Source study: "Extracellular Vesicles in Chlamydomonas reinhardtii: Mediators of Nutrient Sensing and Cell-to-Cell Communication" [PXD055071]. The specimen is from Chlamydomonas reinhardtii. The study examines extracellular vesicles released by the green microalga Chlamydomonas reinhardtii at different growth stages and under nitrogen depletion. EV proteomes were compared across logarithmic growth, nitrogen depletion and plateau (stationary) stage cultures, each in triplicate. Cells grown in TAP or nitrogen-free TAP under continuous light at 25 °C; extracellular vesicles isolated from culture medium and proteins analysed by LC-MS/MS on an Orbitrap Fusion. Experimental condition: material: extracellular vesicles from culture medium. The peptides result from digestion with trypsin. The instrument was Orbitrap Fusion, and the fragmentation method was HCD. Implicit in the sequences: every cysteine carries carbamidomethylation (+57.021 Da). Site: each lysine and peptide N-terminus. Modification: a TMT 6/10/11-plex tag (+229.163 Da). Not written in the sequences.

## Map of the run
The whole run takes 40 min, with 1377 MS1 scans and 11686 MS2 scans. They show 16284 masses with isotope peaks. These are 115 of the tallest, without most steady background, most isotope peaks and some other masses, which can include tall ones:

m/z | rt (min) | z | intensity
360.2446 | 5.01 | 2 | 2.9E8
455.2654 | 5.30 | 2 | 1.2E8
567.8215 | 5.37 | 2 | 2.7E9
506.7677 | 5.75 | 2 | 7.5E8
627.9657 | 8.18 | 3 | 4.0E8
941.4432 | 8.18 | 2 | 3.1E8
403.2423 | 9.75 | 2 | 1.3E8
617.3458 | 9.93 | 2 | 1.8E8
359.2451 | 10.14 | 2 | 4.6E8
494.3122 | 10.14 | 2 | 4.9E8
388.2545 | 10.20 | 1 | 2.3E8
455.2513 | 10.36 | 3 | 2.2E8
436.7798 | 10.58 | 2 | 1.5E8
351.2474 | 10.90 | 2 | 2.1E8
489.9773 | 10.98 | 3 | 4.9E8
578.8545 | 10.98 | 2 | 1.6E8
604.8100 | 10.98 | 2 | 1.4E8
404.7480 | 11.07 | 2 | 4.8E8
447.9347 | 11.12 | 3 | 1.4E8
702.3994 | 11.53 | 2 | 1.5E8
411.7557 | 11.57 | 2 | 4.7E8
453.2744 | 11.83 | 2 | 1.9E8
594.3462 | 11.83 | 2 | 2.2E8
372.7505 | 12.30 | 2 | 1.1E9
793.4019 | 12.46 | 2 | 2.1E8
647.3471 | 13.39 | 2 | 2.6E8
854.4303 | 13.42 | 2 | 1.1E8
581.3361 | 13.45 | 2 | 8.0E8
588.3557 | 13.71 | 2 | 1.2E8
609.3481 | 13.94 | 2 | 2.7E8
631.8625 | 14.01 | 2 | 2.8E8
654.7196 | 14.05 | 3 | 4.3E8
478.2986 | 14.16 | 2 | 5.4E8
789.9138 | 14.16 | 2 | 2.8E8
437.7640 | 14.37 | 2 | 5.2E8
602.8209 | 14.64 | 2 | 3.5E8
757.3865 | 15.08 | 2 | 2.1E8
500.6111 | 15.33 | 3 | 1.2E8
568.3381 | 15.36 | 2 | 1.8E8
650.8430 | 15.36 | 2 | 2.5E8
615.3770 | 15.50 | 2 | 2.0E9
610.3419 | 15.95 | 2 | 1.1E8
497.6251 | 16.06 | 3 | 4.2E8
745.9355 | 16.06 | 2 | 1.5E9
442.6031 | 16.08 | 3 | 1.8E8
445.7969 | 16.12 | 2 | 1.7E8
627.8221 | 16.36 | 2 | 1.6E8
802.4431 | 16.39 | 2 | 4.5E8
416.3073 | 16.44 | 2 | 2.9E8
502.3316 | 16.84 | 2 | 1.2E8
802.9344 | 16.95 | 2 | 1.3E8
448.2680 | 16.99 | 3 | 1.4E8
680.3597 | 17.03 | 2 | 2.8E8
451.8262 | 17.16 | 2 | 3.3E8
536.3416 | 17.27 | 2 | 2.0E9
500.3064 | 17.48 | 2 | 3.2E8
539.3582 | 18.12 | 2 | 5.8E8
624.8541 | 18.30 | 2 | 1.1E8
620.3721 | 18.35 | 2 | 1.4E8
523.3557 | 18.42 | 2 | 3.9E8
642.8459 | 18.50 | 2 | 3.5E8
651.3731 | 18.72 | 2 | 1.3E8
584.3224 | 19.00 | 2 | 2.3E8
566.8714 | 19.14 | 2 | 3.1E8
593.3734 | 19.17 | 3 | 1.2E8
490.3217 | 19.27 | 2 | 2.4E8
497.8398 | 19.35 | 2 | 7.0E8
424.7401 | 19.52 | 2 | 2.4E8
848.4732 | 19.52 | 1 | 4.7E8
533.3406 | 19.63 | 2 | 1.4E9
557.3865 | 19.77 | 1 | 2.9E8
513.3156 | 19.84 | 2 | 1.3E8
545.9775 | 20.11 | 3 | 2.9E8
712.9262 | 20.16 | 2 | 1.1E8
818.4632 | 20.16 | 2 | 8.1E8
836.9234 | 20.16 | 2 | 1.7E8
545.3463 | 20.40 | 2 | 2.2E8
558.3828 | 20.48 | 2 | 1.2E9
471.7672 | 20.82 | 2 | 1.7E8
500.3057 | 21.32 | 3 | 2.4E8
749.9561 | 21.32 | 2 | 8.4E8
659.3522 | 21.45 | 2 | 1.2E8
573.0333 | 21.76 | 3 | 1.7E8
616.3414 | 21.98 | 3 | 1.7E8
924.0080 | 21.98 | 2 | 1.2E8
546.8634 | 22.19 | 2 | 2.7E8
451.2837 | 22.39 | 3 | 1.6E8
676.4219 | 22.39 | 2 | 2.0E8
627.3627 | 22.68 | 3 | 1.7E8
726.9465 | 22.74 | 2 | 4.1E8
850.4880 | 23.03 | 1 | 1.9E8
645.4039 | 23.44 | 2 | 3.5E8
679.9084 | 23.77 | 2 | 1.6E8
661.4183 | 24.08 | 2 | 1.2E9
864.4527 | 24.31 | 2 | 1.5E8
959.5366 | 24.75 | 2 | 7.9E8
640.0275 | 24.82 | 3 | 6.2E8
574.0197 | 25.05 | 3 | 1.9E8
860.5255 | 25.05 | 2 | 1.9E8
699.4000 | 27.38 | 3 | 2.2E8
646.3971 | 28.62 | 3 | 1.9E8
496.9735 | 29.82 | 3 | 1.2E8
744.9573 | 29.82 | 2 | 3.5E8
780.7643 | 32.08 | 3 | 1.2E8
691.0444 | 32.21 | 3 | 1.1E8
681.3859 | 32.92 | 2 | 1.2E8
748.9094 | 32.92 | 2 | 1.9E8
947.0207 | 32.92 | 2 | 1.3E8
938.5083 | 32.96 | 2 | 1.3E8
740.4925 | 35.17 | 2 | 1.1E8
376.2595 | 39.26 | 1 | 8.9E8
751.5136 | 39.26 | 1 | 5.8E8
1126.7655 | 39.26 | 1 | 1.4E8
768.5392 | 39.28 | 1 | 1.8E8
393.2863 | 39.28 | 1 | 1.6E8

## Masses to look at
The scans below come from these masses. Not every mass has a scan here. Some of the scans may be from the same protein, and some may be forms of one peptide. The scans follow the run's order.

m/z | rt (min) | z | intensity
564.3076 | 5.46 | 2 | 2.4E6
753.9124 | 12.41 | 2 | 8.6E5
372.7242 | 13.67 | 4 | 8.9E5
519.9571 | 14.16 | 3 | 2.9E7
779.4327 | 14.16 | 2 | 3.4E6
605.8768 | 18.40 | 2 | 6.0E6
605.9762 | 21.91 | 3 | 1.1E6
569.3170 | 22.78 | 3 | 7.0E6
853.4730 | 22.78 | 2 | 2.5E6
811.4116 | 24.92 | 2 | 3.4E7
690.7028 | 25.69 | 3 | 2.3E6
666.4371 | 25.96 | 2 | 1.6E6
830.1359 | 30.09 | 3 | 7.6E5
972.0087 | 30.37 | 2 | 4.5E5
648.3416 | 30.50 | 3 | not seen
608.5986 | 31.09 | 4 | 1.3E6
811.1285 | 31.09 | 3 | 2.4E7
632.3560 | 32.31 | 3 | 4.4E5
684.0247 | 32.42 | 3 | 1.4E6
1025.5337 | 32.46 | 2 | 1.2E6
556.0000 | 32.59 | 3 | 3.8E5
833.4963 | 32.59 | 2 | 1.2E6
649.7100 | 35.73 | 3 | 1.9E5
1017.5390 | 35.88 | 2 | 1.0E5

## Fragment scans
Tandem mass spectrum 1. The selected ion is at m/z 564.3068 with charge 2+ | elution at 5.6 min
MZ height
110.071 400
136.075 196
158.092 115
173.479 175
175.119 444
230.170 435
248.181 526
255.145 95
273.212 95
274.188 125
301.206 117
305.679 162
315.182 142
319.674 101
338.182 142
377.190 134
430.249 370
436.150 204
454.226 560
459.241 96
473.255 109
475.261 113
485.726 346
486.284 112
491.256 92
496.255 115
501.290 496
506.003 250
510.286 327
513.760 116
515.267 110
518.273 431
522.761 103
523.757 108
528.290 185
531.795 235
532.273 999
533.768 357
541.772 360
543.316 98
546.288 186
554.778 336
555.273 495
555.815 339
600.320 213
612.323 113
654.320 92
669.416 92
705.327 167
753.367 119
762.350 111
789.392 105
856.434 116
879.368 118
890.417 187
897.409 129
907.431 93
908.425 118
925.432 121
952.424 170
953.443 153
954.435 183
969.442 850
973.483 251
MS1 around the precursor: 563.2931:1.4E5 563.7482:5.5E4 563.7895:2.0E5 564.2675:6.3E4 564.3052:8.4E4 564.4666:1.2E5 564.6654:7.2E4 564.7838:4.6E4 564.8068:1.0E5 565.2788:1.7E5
Sequence: SAPDAGQPR - low, 40%
Peaks accounted for:
* 158.09 = y1-NH3
* 175.12 = y1
* 230.17 = tag ion
* 255.15 = y2-NH3
* 528.29 = y5
* 600.32 = b4
* 856.43 = b7

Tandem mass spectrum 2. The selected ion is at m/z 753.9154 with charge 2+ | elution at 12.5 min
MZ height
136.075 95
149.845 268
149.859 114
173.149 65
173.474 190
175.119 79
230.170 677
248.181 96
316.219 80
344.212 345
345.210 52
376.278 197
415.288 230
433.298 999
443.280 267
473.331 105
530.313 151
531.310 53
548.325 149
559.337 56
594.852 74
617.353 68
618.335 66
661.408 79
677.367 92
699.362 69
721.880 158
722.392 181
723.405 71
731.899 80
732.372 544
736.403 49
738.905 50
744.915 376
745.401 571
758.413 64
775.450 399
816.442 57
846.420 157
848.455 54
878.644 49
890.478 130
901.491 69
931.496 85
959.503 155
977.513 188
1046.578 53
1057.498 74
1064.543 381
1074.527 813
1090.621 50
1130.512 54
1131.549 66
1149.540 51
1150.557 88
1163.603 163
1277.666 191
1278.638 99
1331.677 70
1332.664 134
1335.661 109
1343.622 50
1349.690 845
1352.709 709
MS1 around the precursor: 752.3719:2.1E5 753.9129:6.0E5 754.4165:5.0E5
Sequence: NVSSDNLDGK - very high, 99%
Peaks accounted for:
* 230.17 = tag ion
* 316.22 = a1
* 344.21 = b1
* 376.28 = y1
* 415.29 = a2
* 433.30 = y2
* 443.28 = b2
* 530.31 = b3
* 548.33 = y3
* 617.35 = b4
* 661.41 = y4
* 732.37 = b5
* 744.92 = precursor-H2O++
* 745.40 = precursor-NH3++
* 775.45 = y5
* 846.42 = b6
* 890.48 = y6
* 959.50 = b7
* 977.51 = y7
* 1057.50 = b8-NH3
* 1064.54 = y8
* 1074.53 = b8
* 1131.55 = b9
* 1163.60 = y9

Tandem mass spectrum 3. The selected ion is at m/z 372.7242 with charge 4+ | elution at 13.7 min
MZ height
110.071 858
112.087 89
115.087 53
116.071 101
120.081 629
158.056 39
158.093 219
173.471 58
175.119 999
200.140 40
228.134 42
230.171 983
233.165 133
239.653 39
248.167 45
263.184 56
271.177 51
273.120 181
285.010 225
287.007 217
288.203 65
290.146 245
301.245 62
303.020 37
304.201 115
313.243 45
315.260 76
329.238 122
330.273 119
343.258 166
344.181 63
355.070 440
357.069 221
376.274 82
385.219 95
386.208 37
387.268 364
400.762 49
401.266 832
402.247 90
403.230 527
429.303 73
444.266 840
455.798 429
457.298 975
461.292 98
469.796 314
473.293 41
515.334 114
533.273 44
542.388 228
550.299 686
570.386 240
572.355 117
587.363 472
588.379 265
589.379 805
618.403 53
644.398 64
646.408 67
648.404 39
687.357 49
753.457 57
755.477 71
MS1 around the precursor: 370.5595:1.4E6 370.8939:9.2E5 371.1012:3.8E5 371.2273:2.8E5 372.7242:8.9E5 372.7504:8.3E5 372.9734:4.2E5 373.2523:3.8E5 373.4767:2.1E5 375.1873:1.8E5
Sequence: VDKHFIDR - very high, 99%
Peaks accounted for:
* 110.07 = immonium H
* 112.09 = immonium R-NH3
* 120.08 = immonium F
* 158.09 = y1-NH3
* 175.12 = y1
* 230.17 = tag ion
* 273.12 = y2-NH3
* 290.15 = y2
* 301.25 = a1
* 329.24 = b1
* 344.18 = y5++
* 385.22 = y3-H2O
* 401.27 = b3++
* 403.23 = y3
* 444.27 = b2
* 469.80 = b4++
* 473.29 = internal-DK
* 533.27 = y4-NH3
* 550.30 = y4
* 687.36 = y5
* 755.48 = internal-KHFI

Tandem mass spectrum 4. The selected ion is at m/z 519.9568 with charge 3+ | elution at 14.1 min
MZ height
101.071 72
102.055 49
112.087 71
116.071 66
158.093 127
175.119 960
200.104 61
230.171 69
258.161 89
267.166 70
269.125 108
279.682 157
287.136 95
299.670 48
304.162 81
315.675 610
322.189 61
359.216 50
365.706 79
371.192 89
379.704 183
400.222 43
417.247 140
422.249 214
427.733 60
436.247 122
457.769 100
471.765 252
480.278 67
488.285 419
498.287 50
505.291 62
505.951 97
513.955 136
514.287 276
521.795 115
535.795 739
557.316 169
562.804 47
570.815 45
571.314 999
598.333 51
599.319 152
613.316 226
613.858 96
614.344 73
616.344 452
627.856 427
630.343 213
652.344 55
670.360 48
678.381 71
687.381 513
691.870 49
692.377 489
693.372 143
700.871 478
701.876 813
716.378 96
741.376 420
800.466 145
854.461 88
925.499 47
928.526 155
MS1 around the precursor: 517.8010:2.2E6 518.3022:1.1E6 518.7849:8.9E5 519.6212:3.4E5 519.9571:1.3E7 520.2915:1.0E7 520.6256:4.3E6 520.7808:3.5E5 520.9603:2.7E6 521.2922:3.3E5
Sequence: ERDQLAQALER - very high, 99%
Peaks accounted for:
* 101.07 = immonium Q
* 102.06 = immonium E
* 112.09 = immonium R-NH3
* 158.09 = y1-NH3
* 175.12 = y1
* 200.10 = internal-AQ
* 230.17 = tag ion
* 258.16 = b2++
* 287.14 = y2-NH3
* 299.67 = y5-H2O++
* 304.16 = y2
* 315.68 = b3++
* 359.22 = b1
* 371.19 = b4-NH3++
* 379.70 = b4++
* 400.22 = y3-NH3
* 417.25 = y3
* 427.73 = b5-NH3++
* 436.25 = b5++
* 471.77 = b6++
* 488.29 = y4
* 498.29 = b2-NH3
* 513.96 = precursor-H2O+++
* 514.29 = precursor-NH3+++
* 535.80 = b7++
* 562.80 = b8-NH3++
* 571.31 = b8++
* 598.33 = y5-H2O
* 599.32 = y5-NH3
* 613.32 = b3-NH3
* 616.34 = y5
* 627.86 = b9++
* 630.34 = b3
* 670.36 = y6-NH3
* 687.38 = y6
* 692.38 = b10++
* 741.38 = b4-NH3
* 800.47 = y7
* 854.46 = b5-NH3
* 925.50 = b6-NH3
* 928.53 = y8

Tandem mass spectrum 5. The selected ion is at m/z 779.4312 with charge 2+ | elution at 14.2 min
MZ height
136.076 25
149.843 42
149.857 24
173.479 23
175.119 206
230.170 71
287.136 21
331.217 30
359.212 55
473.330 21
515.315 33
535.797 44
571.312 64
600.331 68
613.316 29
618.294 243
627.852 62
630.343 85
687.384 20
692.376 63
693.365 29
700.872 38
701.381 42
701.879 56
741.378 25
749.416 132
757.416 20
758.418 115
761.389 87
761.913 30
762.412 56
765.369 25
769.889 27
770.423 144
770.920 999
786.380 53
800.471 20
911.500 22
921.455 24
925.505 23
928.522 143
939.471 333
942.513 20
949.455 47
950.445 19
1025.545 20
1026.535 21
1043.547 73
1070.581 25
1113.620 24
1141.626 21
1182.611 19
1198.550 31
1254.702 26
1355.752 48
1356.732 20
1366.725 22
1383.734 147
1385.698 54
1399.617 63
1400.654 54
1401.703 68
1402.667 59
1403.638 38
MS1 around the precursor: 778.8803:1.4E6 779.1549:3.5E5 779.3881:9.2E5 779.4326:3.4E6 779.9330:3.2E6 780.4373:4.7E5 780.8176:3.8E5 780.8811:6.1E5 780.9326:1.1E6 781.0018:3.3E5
Same neutral mass as scan 4, in a different charge state and at about the same time. Recurring here: scan 4's b7++, b8++, b9++, b10++, y1, y6, y7 and y8.
Sequence: ERDQLAQALER - very high, 99%
Peaks accounted for:
* 175.12 = y1
* 230.17 = tag ion
* 287.14 = y2-NH3
* 331.22 = a1
* 359.21 = b1
* 515.32 = b2
* 535.80 = b7++
* 571.31 = b8++
* 600.33 = y10++
* 613.32 = b3-NH3
* 627.85 = b9++
* 630.34 = b3
* 687.38 = y6
* 692.38 = b10++
* 741.38 = b4-NH3
* 770.42 = precursor-H2O++
* 770.92 = precursor-NH3++
* 800.47 = y7
* 911.50 = y8-NH3
* 925.51 = b6-NH3
* 928.52 = y8
* 942.51 = b6
* 1025.55 = y9-H2O
* 1026.54 = y9-NH3
* 1043.55 = y9
* 1070.58 = b7
* 1113.62 = a8
* 1141.63 = b8
* 1182.61 = y10-NH3
* 1254.70 = b9
* 1355.75 = a10
* 1366.73 = b10-NH3
* 1383.73 = b10

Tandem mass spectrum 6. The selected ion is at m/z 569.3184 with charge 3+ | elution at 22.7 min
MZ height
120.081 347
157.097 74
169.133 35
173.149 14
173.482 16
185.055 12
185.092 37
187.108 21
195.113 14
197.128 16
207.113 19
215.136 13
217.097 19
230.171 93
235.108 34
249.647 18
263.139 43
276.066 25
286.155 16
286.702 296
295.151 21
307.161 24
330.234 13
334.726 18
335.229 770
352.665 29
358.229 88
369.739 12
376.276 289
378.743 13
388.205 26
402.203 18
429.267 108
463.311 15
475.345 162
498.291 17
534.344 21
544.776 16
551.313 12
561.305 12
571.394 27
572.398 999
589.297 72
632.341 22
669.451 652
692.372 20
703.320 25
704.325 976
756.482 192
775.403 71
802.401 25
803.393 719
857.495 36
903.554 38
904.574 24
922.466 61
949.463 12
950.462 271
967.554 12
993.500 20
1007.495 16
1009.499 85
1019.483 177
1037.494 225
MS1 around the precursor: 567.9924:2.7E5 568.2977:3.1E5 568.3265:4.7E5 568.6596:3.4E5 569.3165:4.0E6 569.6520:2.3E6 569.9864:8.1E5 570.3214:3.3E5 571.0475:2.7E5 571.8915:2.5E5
Sequence: QACDVFSPPVK - very high, 99%
Peaks accounted for:
* 120.08 = immonium F
* 157.10 = internal-SP-CO
* 169.13 = internal-PV-CO
* 185.09 = internal-SP
* 195.11 = internal-PP
* 197.13 = internal-PV
* 207.11 = internal-FS-CO
* 217.10 = internal-FS-H2O
* 230.17 = tag ion
* 235.11 = internal-FS
* 276.07 = internal-CD
* 286.70 = y3++
* 330.23 = a1
* 335.23 = y4++
* 358.23 = b1
* 369.74 = y5-H2O++
* 376.28 = y1
* 378.74 = y5++
* 429.27 = b2
* 475.35 = y2
* 561.31 = a3
* 572.40 = y3
* 589.30 = b3
* 669.45 = y4
* 704.33 = b4
* 756.48 = y5
* 775.40 = a5
* 803.39 = b5
* 903.55 = y6
* 922.47 = a6
* 950.46 = b6
* 1009.50 = a7
* 1019.48 = b7-H2O
* 1037.49 = b7

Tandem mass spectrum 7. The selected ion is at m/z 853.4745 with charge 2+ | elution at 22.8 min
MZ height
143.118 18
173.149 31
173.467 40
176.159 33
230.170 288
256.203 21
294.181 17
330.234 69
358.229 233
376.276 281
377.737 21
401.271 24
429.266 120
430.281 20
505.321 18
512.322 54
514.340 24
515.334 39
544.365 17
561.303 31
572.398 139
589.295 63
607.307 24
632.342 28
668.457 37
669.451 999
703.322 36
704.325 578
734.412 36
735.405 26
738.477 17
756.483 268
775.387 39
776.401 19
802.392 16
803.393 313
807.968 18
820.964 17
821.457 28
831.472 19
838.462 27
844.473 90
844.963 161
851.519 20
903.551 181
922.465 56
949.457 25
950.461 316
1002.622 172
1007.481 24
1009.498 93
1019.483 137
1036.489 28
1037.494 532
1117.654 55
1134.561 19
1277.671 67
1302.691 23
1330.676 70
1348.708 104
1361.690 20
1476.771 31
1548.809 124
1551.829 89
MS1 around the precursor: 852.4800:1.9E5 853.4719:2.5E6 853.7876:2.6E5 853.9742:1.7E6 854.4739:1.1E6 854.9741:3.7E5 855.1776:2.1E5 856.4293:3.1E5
The same neutral mass as scan 6, at another charge and at about the same time. Shared peaks include that scan's b5, b6, b7, y1, y3, y4, y5 and y6.
Sequence: QACDVFSPPVK - very high, 99%
Peaks accounted for:
* 230.17 = tag ion
* 294.18 = internal-PPV
* 330.23 = a1
* 358.23 = b1
* 376.28 = y1
* 401.27 = a2
* 429.27 = b2
* 561.30 = a3
* 572.40 = y3
* 589.30 = b3
* 669.45 = y4
* 704.33 = b4
* 738.48 = y5-H2O
* 756.48 = y5
* 803.39 = b5
* 844.47 = precursor-H2O++
* 844.96 = precursor-NH3++
* 903.55 = y6
* 922.47 = a6
* 950.46 = b6
* 1002.62 = y7
* 1009.50 = a7
* 1019.48 = b7-H2O
* 1037.49 = b7
* 1117.65 = y8
* 1277.67 = y9
* 1330.68 = b10
* 1348.71 = y10

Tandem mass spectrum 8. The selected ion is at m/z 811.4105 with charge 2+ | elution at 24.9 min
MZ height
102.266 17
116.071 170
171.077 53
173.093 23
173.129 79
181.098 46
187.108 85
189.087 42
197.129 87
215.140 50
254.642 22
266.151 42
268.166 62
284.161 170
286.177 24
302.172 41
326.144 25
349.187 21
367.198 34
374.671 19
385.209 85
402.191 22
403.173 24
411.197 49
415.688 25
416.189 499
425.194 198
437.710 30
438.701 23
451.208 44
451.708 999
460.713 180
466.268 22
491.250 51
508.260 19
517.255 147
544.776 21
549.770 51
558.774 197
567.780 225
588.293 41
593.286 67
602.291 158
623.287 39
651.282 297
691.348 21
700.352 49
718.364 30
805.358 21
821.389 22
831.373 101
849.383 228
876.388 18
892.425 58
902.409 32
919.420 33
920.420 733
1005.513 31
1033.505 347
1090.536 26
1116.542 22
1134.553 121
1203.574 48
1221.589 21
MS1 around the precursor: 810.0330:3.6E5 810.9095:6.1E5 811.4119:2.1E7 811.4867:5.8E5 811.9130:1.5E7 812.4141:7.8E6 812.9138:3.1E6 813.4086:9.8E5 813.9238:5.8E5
Sequence: TCCPTALTSITAP - very high, 99%
Peaks accounted for:
* 116.07 = y1
* 187.11 = y2
* 268.17 = internal-TAL-H2O
* 284.16 = internal-LTS-H2O
* 286.18 = internal-TAL
* 302.17 = internal-LTS
* 491.25 = b2
* 623.29 = a3
* 651.28 = b3
* 821.39 = a5
* 831.37 = b5-H2O
* 849.38 = b5
* 892.43 = a6
* 902.41 = b6-H2O
* 920.42 = b6
* 1005.51 = a7
* 1033.51 = b7
* 1116.54 = b8-H2O
* 1134.55 = b8
* 1203.57 = b9-H2O
* 1221.59 = b9

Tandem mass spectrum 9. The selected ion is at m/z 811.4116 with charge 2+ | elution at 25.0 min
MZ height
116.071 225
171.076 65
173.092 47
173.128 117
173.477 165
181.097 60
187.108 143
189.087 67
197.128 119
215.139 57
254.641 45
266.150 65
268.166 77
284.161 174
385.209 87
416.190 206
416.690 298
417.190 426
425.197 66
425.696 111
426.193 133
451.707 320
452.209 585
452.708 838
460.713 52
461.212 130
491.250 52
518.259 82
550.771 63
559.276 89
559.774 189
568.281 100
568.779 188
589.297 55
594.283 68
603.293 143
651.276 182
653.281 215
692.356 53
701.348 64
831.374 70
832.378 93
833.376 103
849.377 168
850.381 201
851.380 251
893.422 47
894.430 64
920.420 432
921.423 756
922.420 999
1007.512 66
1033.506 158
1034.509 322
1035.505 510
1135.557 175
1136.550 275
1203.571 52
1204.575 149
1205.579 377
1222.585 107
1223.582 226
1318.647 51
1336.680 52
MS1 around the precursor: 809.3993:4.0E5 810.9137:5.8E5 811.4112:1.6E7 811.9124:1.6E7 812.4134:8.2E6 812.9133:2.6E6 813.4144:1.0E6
The same precursor as scan 8 and at about the same time. The peaks in common include that scan's b2, b3, b5, b6, b7, y1 and y2.
Sequence: TCCPTALTSITAP - high, 90%
Peaks accounted for:
* 116.07 = y1
* 187.11 = y2
* 491.25 = b2
* 651.28 = b3
* 831.37 = b5-H2O
* 849.38 = b5
* 920.42 = b6
* 1033.51 = b7
* 1203.57 = b9-H2O

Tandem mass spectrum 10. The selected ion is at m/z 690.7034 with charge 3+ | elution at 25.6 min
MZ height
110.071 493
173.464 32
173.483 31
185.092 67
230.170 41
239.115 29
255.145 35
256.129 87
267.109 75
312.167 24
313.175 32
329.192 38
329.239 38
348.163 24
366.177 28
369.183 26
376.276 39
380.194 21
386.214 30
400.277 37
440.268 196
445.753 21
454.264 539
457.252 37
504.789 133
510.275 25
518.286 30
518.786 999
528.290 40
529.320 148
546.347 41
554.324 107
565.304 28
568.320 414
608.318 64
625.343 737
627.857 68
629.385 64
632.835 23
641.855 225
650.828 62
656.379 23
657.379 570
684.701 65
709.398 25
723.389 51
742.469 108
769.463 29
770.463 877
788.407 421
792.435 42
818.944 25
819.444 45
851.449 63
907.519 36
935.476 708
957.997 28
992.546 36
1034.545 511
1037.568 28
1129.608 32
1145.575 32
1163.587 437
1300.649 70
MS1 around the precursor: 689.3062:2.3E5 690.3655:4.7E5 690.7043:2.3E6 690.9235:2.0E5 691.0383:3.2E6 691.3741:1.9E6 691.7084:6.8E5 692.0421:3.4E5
Sequence: VAEQLHEVFYPAAGGPR - very high, 99%
Peaks accounted for:
* 110.07 = immonium H
* 230.17 = tag ion
* 239.12 = internal-HE-CO
* 255.15 = y2-NH3
* 267.11 = internal-HE
* 312.17 = y3-NH3
* 313.18 = y7++
* 329.19 = y3
* 329.24 = b1
* 366.18 = internal-HEV
* 380.19 = internal-LHE
* 386.21 = y4
* 400.28 = b2
* 445.75 = b6-NH3++
* 454.26 = b6++
* 457.25 = y5
* 510.28 = b7-NH3++
* 518.79 = b7++
* 528.29 = y6
* 529.32 = b3
* 568.32 = b8++
* 608.32 = y7-NH3
* 625.34 = y7
* 629.39 = a4
* 641.86 = b9++
* 650.83 = y12++
* 657.38 = b4
* 684.70 = precursor-H2O+++
* 723.39 = b10++
* 742.47 = a5
* 770.46 = b5
* 788.41 = y8
* 907.52 = b6
* 935.48 = y9
* 1034.55 = y10
* 1145.58 = y11-H2O
* 1163.59 = y11
* 1300.65 = y12

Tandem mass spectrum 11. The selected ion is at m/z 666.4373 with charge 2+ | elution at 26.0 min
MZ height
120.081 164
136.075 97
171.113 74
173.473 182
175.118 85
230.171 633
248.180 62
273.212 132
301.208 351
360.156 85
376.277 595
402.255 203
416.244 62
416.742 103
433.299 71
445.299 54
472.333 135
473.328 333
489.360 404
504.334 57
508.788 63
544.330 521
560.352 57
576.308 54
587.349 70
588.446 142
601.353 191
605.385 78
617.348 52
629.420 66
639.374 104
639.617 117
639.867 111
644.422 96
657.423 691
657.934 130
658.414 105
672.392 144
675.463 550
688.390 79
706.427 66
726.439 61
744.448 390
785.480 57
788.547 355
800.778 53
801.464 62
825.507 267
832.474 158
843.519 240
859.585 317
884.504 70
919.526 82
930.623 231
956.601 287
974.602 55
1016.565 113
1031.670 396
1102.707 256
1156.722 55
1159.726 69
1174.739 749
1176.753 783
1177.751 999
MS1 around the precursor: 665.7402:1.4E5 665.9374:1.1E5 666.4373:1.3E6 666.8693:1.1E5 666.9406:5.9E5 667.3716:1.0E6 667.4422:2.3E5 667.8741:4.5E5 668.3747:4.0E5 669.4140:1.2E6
Sequence: ATAALSVLK - very high, 99%
Peaks accounted for:
* 230.17 = tag ion
* 273.21 = a1
* 301.21 = b1
* 376.28 = y1
* 402.26 = b2
* 445.30 = a3
* 472.33 = y2-NH3
* 489.36 = y2
* 544.33 = b4
* 675.46 = y4
* 726.44 = b6-H2O
* 744.45 = b6
* 788.55 = y5
* 825.51 = b7-H2O
* 843.52 = b7
* 859.59 = y6
* 930.62 = y7
* 956.60 = b8
* 1031.67 = y8

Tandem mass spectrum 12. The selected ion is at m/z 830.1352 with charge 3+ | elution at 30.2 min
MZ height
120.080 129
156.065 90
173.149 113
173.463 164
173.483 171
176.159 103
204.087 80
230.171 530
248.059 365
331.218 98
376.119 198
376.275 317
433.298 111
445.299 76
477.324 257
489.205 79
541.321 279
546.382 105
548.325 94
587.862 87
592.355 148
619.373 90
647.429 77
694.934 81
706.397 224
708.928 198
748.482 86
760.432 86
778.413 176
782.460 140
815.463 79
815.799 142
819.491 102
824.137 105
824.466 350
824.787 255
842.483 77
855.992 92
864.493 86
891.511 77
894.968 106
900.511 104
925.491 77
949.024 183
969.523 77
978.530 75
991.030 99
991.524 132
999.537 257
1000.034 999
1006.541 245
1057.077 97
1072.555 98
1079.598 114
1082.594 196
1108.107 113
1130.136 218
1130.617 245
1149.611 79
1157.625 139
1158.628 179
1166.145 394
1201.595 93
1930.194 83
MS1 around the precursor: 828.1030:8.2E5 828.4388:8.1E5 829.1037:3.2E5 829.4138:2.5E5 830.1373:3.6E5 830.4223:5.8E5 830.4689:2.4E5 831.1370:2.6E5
Sequence: none found

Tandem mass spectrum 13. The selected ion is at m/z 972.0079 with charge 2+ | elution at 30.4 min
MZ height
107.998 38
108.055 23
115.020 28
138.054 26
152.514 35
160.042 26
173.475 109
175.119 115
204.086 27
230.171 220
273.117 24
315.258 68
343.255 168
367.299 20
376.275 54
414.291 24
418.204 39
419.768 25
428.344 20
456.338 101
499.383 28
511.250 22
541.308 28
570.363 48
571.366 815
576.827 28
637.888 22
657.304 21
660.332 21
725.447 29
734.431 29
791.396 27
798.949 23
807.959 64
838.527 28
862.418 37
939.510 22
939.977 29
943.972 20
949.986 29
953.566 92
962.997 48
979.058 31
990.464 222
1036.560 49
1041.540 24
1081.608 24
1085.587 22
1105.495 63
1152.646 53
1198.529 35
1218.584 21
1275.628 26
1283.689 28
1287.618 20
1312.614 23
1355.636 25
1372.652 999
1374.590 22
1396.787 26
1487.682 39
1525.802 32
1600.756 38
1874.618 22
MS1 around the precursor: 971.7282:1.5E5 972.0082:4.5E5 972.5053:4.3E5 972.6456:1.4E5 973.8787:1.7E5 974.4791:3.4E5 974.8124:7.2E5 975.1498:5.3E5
Sequence: LLDPGLDQAMLEQDR - very high, 99%
Peaks accounted for:
* 175.12 = y1
* 230.17 = tag ion
* 273.12 = y2-NH3
* 315.26 = a1
* 343.26 = b1
* 418.20 = y3
* 428.34 = a2
* 456.34 = b2
* 511.25 = internal-PGLDQ
* 571.37 = b3
* 660.33 = y5
* 725.45 = b5
* 838.53 = b6
* 862.42 = y7
* 953.57 = b7
* 963.00 = precursor-H2O++
* 990.46 = y8
* 1081.61 = b8
* 1105.50 = y9
* 1152.65 = b9
* 1218.58 = y10
* 1283.69 = b10
* 1355.64 = y12-NH3
* 1372.65 = y12
* 1396.79 = b11
* 1487.68 = y13
* 1525.80 = b12
* 1600.76 = y14

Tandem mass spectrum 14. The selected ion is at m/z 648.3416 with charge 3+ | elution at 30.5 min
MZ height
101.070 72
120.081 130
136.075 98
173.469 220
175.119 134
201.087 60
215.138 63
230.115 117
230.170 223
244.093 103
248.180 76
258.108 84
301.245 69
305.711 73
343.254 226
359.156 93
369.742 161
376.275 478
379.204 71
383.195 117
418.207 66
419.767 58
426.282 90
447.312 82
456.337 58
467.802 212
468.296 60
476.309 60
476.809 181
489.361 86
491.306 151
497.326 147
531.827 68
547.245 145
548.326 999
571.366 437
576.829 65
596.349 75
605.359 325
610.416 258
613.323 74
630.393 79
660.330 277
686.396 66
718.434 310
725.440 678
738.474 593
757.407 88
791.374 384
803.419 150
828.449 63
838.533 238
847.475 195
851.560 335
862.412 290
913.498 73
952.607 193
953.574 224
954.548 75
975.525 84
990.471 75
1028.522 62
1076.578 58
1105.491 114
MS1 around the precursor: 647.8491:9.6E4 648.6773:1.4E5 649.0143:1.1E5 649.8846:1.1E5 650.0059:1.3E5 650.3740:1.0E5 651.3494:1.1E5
Same neutral mass as scan 13, at another charge and at about the same time. Shared peaks include scan 13's b5, b6, y1, y3, y5, y7, y8 and y9.
Sequence: LLDPGLDQAMLEQDR - very high, 99%
Peaks accounted for:
* 101.07 = immonium Q
* 175.12 = y1
* 230.17 = tag ion
* 343.25 = b1
* 383.20 = internal-LDPG
* 418.21 = y3
* 456.34 = b2
* 547.25 = y4
* 571.37 = b3
* 660.33 = y5
* 725.44 = b5
* 791.37 = y6
* 838.53 = b6
* 862.41 = y7
* 990.47 = y8
* 1105.49 = y9

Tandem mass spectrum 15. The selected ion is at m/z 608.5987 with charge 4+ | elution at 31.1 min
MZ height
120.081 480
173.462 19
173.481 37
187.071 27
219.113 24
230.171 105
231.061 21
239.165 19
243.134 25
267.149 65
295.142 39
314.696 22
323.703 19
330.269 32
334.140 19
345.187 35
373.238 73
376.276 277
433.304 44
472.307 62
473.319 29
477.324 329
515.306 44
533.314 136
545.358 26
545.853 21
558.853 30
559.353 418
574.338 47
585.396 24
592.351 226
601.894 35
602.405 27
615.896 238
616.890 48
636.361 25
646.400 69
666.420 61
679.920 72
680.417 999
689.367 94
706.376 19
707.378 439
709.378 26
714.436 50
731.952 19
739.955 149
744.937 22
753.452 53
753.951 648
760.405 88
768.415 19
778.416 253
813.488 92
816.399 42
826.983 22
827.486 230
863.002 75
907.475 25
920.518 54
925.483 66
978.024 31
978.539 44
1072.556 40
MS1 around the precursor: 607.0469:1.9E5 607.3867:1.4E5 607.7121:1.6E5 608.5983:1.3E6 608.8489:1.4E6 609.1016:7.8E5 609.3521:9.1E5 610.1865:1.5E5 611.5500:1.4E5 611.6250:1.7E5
Sequence: TTTINKLEFFADDTK - very high, 99%
Peaks accounted for:
* 120.08 = immonium F
* 187.07 = internal-AD
* 219.11 = internal-FA
* 230.17 = tag ion
* 231.06 = internal-DD
* 239.17 = y2++
* 243.13 = internal-LE
* 334.14 = internal-FAD
* 345.19 = y4-H2O++
* 376.28 = y1
* 472.31 = internal-NK
* 477.32 = y2
* 515.31 = b3-H2O
* 533.31 = b3
* 559.35 = b6++
* 574.34 = y3-H2O
* 585.40 = internal-INK
* 592.35 = y3
* 615.90 = b7++
* 646.40 = b4
* 680.42 = b8++
* 689.37 = y4-H2O
* 707.38 = y4
* 714.44 = internal-NKLE
* 753.95 = b9++
* 760.41 = y5-H2O
* 778.42 = y5
* 827.49 = b10++
* 863.00 = b11++
* 907.48 = y6-H2O
* 920.52 = b12++
* 925.48 = y6
* 978.02 = b13++
* 1072.56 = y7

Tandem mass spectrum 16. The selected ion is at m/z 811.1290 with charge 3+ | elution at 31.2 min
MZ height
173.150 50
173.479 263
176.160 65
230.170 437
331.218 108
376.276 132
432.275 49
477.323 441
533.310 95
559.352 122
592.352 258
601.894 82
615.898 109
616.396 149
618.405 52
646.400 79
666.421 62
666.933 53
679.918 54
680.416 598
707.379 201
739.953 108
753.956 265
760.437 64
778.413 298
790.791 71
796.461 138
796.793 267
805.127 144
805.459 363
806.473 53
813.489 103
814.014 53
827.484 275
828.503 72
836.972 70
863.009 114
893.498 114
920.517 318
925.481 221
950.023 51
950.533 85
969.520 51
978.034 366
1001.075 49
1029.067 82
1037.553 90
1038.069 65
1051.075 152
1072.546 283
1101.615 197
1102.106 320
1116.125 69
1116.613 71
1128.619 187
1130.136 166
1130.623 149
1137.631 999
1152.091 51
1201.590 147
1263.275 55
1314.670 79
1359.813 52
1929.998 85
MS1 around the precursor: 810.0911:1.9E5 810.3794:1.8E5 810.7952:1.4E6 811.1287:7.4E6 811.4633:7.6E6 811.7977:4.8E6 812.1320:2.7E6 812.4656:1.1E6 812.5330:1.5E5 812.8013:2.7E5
The same neutral mass as scan 15, at another charge and at about the same time. Shared peaks include scan 15's b13++, y1, y2, y3, y4, y5, y6 and y7.
Sequence: TTTINKLEFFADDTK - very high, 99%
Peaks accounted for:
* 230.17 = tag ion
* 331.22 = b1
* 376.28 = y1
* 477.32 = y2
* 533.31 = b3
* 559.35 = b6++
* 592.35 = y3
* 615.90 = b7++
* 616.40 = b7++ M+1
* 618.41 = a4
* 646.40 = b4
* 680.42 = b8++
* 707.38 = y4
* 753.96 = b9++
* 760.44 = b5
* 778.41 = y5
* 805.13 = precursor-H2O+++
* 805.46 = precursor-NH3+++
* 827.48 = b10++
* 863.01 = b11++
* 893.50 = y11++
* 920.52 = b12++
* 925.48 = y6
* 950.02 = y12++
* 950.53 = y12++ M+1
* 969.52 = b13-NH3++
* 978.03 = b13++
* 1051.08 = y14++
* 1072.55 = y7
* 1201.59 = y8
* 1314.67 = y9
* 1359.81 = b8

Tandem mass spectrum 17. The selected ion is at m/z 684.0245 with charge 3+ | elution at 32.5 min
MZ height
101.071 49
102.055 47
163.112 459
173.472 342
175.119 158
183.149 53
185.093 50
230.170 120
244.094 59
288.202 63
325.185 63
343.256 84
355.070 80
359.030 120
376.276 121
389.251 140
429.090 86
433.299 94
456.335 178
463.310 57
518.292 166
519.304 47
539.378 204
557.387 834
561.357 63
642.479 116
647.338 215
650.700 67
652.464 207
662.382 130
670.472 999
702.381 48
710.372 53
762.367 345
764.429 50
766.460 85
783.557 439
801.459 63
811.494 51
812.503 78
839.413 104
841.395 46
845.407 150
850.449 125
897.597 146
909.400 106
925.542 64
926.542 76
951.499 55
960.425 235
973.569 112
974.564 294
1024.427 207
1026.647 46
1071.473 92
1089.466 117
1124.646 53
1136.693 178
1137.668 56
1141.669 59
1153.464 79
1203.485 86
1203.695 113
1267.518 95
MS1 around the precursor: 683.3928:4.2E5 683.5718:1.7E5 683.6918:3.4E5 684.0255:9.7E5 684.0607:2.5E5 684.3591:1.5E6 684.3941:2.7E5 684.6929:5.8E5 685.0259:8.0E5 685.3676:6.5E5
Sequence: LLTILNEDM[+15.9949]DEETLR - very high, 99%
Peaks accounted for:
* 102.06 = immonium E
* 175.12 = y1
* 230.17 = tag ion
* 244.09 = internal-NE
* 288.20 = y2
* 343.26 = b1
* 389.25 = y3
* 456.34 = b2
* 518.29 = y4
* 539.38 = b3-H2O
* 557.39 = b3
* 642.48 = a4
* 647.34 = y5
* 652.46 = b4-H2O
* 670.47 = b4
* 762.37 = y6
* 783.56 = b5
* 845.41 = y14-H2O++
* 897.60 = b6
* 909.40 = y7
* 960.43 = y8-CH4SO
* 1024.43 = y8
* 1026.65 = b7
* 1089.47 = y9-CH4SO
* 1124.65 = b8-NH3
* 1141.67 = b8
* 1153.46 = y9
* 1267.52 = y10

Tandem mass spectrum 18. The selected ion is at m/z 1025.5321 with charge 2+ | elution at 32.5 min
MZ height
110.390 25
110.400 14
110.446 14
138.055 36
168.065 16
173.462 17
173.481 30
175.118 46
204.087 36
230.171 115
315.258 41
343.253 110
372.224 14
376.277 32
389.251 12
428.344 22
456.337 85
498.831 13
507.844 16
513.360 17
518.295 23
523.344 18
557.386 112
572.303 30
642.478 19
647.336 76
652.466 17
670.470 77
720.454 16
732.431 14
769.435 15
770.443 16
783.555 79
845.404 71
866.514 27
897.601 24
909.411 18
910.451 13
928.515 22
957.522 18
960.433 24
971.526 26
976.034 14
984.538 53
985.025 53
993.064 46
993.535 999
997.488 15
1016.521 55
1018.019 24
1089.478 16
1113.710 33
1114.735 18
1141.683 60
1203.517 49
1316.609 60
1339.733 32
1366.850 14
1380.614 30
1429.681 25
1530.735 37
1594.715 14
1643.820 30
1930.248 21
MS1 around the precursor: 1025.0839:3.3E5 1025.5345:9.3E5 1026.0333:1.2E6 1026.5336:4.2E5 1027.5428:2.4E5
The same neutral mass as scan 17, in a different charge state and at about the same time. Recurring here: that scan's b5, b6, b8, y1, y3, y4, y5 and y7.
Sequence: LLTILNEDM[+15.9949]DEETLR - very high, 99%
Peaks accounted for:
* 175.12 = y1
* 230.17 = tag ion
* 315.26 = a1
* 343.25 = b1
* 372.22 = y3-NH3
* 389.25 = y3
* 428.34 = a2
* 456.34 = b2
* 518.30 = y4
* 557.39 = b3
* 642.48 = a4
* 647.34 = y5
* 652.47 = b4-H2O
* 670.47 = b4
* 783.56 = b5
* 845.40 = y14-H2O++
* 897.60 = b6
* 909.41 = y7
* 960.43 = y8-CH4SO
* 993.54 = precursor-CH4SO++
* 1016.52 = precursor-H2O++
* 1089.48 = y9-CH4SO
* 1141.68 = b8
* 1203.52 = y10-CH4SO
* 1339.73 = b10-CH4SO
* 1380.61 = y11
* 1429.68 = y12-CH4SO
* 1530.74 = y13-CH4SO
* 1594.72 = y13
* 1643.82 = b12-H2O

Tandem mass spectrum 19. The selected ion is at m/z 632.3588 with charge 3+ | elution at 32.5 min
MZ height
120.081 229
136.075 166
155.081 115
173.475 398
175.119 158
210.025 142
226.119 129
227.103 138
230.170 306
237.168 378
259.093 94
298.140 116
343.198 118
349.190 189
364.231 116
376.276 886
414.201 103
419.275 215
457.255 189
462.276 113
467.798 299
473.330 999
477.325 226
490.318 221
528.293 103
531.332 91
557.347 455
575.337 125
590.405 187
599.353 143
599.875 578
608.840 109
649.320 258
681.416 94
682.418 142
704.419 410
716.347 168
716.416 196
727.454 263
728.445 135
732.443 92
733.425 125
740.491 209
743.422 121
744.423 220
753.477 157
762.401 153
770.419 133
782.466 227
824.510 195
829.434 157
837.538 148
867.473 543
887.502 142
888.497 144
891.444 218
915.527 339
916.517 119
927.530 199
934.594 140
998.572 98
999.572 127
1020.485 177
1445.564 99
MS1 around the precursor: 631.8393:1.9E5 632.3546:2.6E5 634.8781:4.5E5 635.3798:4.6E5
Sequence: VFLDPNLPELAPGQR - very high, 99%
Peaks accounted for:
* 120.08 = immonium F
* 175.12 = y1
* 230.17 = tag ion
* 457.26 = y4
* 528.29 = y5
* 704.42 = b4
* 770.42 = y7
* 867.47 = y8
* 915.53 = b6

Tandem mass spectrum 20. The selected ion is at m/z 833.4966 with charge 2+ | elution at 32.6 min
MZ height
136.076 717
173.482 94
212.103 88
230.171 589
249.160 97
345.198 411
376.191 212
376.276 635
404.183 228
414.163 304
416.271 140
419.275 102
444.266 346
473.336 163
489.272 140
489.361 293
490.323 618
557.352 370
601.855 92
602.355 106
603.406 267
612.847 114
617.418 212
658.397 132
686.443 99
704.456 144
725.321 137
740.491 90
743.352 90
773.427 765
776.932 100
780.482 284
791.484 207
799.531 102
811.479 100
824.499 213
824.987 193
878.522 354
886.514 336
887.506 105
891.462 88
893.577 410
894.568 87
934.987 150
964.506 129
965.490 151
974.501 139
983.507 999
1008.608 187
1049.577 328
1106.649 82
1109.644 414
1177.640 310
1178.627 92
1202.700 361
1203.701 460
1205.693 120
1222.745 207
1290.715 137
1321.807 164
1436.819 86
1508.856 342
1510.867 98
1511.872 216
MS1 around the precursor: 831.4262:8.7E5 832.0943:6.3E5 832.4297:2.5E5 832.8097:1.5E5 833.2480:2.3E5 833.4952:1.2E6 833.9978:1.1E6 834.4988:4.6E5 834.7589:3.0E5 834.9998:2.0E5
Sequence: DVITDLYQLK - very high, 99%
Peaks accounted for:
* 136.08 = immonium Y
* 230.17 = tag ion
* 345.20 = b1
* 376.28 = y1
* 416.27 = a2
* 444.27 = b2
* 489.36 = y2
* 557.35 = b3
* 617.42 = y3
* 658.40 = b4
* 773.43 = b5
* 780.48 = y4
* 824.50 = precursor-H2O++
* 824.99 = precursor-NH3++
* 886.51 = b6
* 893.58 = y5
* 1008.61 = y6
* 1049.58 = b7
* 1109.64 = y7
* 1177.64 = b8
* 1205.69 = y8-NH3
* 1222.75 = y8
* 1290.72 = b9
* 1321.81 = y9

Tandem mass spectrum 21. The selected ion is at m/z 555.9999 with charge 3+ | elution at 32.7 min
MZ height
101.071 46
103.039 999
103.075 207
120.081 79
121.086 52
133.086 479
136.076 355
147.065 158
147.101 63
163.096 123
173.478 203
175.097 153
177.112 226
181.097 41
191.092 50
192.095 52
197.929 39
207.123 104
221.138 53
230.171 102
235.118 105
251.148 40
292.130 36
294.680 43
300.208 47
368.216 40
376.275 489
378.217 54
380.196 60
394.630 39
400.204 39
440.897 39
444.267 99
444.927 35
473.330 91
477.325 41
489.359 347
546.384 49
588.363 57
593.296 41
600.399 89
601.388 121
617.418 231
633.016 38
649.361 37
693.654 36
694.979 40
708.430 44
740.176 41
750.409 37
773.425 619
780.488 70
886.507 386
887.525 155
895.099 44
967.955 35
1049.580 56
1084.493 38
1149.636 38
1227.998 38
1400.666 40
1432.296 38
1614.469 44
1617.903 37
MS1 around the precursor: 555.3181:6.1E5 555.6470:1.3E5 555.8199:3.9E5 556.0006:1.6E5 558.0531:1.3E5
Same neutral mass as scan 20, at another charge and at about the same time. The peaks in common include scan 20's b2, b5, b6, b7, y1, y2, y3 and y4.
Sequence: DVITDLYQLK - very high, 99%
Peaks accounted for:
* 101.07 = immonium Q
* 136.08 = immonium Y
* 230.17 = tag ion
* 376.28 = y1
* 444.27 = b2
* 489.36 = y2
* 600.40 = y3-NH3
* 617.42 = y3
* 773.43 = b5
* 780.49 = y4
* 886.51 = b6
* 1049.58 = b7

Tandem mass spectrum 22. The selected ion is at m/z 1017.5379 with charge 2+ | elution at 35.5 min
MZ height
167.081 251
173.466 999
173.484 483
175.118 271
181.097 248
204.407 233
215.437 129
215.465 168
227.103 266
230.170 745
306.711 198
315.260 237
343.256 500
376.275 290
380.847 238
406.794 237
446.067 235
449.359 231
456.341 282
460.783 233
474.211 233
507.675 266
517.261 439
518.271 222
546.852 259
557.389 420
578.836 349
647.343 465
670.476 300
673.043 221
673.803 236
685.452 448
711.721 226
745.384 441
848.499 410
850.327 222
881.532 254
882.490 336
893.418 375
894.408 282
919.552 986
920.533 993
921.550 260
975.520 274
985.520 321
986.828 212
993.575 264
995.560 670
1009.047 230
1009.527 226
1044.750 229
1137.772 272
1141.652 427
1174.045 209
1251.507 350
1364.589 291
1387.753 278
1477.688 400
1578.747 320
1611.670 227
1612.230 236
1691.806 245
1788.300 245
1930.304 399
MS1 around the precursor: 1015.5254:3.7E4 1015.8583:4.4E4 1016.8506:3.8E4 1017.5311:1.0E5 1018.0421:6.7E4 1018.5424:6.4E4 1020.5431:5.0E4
Relative to scan 18, this peptide measures about 15.99 Da lighter. Shared peaks include scan 18's b1, b2, b3, b4, y1 and y5. Shifted by that mass: scan 18's y7 to 893.42, y13 to 1578.75.
Sequence: LLTILNEDMDEETLR - very high, 99%
Peaks accounted for:
* 175.12 = y1
* 230.17 = tag ion
* 315.26 = a1
* 343.26 = b1
* 456.34 = b2
* 557.39 = b3
* 647.34 = y5
* 670.48 = b4
* 673.80 = y11-H2O++
* 893.42 = y7
* 1141.65 = b8
* 1251.51 = y10
* 1364.59 = y11
* 1387.75 = b10
* 1477.69 = y12
* 1578.75 = y13
* 1691.81 = y14

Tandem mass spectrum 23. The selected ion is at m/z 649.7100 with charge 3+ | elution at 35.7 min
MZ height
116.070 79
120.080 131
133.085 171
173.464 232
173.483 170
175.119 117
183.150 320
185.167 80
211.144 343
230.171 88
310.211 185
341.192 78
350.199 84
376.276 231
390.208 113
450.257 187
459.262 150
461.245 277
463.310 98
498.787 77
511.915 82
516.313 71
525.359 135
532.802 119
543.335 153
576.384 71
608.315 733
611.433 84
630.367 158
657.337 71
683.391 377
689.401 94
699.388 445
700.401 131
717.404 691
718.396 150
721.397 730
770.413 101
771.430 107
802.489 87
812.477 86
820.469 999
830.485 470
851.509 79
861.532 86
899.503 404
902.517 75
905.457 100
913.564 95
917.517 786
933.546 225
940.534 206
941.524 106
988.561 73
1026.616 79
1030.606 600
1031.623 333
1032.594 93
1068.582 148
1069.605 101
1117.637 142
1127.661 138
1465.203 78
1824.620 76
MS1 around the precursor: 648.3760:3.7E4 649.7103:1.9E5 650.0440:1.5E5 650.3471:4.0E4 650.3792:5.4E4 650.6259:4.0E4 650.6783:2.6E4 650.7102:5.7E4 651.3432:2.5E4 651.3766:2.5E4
Sequence: ALESSLSPIVIFATNR - very high, 99%
Peaks accounted for:
* 120.08 = immonium F
* 175.12 = y1
* 183.15 = internal-PI-CO
* 211.14 = internal-PI
* 230.17 = tag ion
* 310.21 = internal-PIV
* 390.21 = y3
* 461.25 = y4
* 543.34 = b3
* 608.32 = y5
* 630.37 = b4
* 689.40 = a5
* 699.39 = b5-H2O
* 717.40 = b5
* 721.40 = y6
* 802.49 = a6
* 812.48 = b6-H2O
* 820.47 = y7
* 830.49 = b6
* 899.50 = b7-H2O
* 917.52 = b7
* 933.55 = y8
* 1030.61 = y9
* 1117.64 = y10
* 1127.66 = b9

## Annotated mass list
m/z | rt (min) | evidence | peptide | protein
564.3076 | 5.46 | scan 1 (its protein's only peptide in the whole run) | SAPDAGQPR (only a guess) | Uncharacterized protein (A0A2K3DJY1), if the peptide is right (rests on one peptide)
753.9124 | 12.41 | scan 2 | NVSSDNLDGK | Ribosome production factor 2 homolog (A8IWU0)
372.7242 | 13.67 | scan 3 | VDKHFIDR | Uncharacterized protein (A0A2K3DEL6)
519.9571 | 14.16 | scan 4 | ERDQLAQALER | Polycystin cation channel PKD1/PKD2 domain-containing protein (A0A2K3CPX6)
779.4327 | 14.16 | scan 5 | ERDQLAQALER | Polycystin cation channel PKD1/PKD2 domain-containing protein (A0A2K3CPX6)
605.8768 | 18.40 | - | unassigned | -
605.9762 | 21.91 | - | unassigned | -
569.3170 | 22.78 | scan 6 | QACDVFSPPVK | Pherophorin domain-containing protein (A0A2K3CQ34)
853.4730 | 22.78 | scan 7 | QACDVFSPPVK | Pherophorin domain-containing protein (A0A2K3CQ34)
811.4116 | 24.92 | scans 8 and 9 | TCCPTALTSITAP | Pherophorin domain-containing protein (A0A2K3CQ34)
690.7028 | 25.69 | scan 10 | VAEQLHEVFYPAAGGPR | Uncharacterized protein (A0A2K3DEL6)
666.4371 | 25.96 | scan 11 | ATAALSVLK | Uncharacterized protein (A0A2K3DEL6)
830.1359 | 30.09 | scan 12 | unassigned | -
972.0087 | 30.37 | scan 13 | LLDPGLDQAMLEQDR | Uncharacterized protein (A0A2K3DEL6)
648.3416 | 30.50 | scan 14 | LLDPGLDQAMLEQDR | Uncharacterized protein (A0A2K3DEL6)
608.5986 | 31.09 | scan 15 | TTTINKLEFFADDTK | Pherophorin domain-containing protein (A0A2K3CQ34)
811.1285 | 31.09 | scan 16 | TTTINKLEFFADDTK | Pherophorin domain-containing protein (A0A2K3CQ34)
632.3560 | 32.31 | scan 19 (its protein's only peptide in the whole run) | VFLDPNLPELAPGQR | Acyl-CoA dehydrogenase (A0A2K3CVE5) (rests on one peptide)
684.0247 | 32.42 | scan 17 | LLTILNEDM[+15.9949]DEETLR | Polycystin cation channel PKD1/PKD2 domain-containing protein (A0A2K3CPX6)
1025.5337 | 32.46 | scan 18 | LLTILNEDM[+15.9949]DEETLR | Polycystin cation channel PKD1/PKD2 domain-containing protein (A0A2K3CPX6)
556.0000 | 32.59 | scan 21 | DVITDLYQLK | Ribosome production factor 2 homolog (A8IWU0)
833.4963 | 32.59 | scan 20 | DVITDLYQLK | Ribosome production factor 2 homolog (A8IWU0)
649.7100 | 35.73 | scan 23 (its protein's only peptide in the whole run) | ALESSLSPIVIFATNR | RuvB-like helicase (A8J4W8) (rests on one peptide)
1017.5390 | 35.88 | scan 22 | LLTILNEDMDEETLR | Polycystin cation channel PKD1/PKD2 domain-containing protein (A0A2K3CPX6)

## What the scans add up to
- Scans 2, 20 and 21: 2 peptides of Ribosome production factor 2 homolog (CHLRE_03g197000v5, A8IWU0). These scans cover residues 56-65 and 267-276 of its 330 residues.
- Scans 3, 10, 11, 13 and 14: 4 peptides of Uncharacterized protein (CHLRE_09g396438v5, A0A2K3DEL6). These scans cover residues 73-81, 782-789, 1314-1328 and 1785-1801 of its 1939 residues.
- Scans 4, 5, 17, 18 and 22: 2 peptides of Polycystin cation channel PKD1/PKD2 domain-containing protein (CHLRE_17g715300v5, A0A2K3CPX6). These scans cover residues 1481-1495 and 1595-1605 of its 1644 residues.
- Scans 6, 7, 8, 9, 15 and 16: 3 peptides of Pherophorin domain-containing protein (CHLRE_17g717850v5, A0A2K3CQ34). These scans cover residues 90-100, 497-511 and 591-603 of its 603 residues.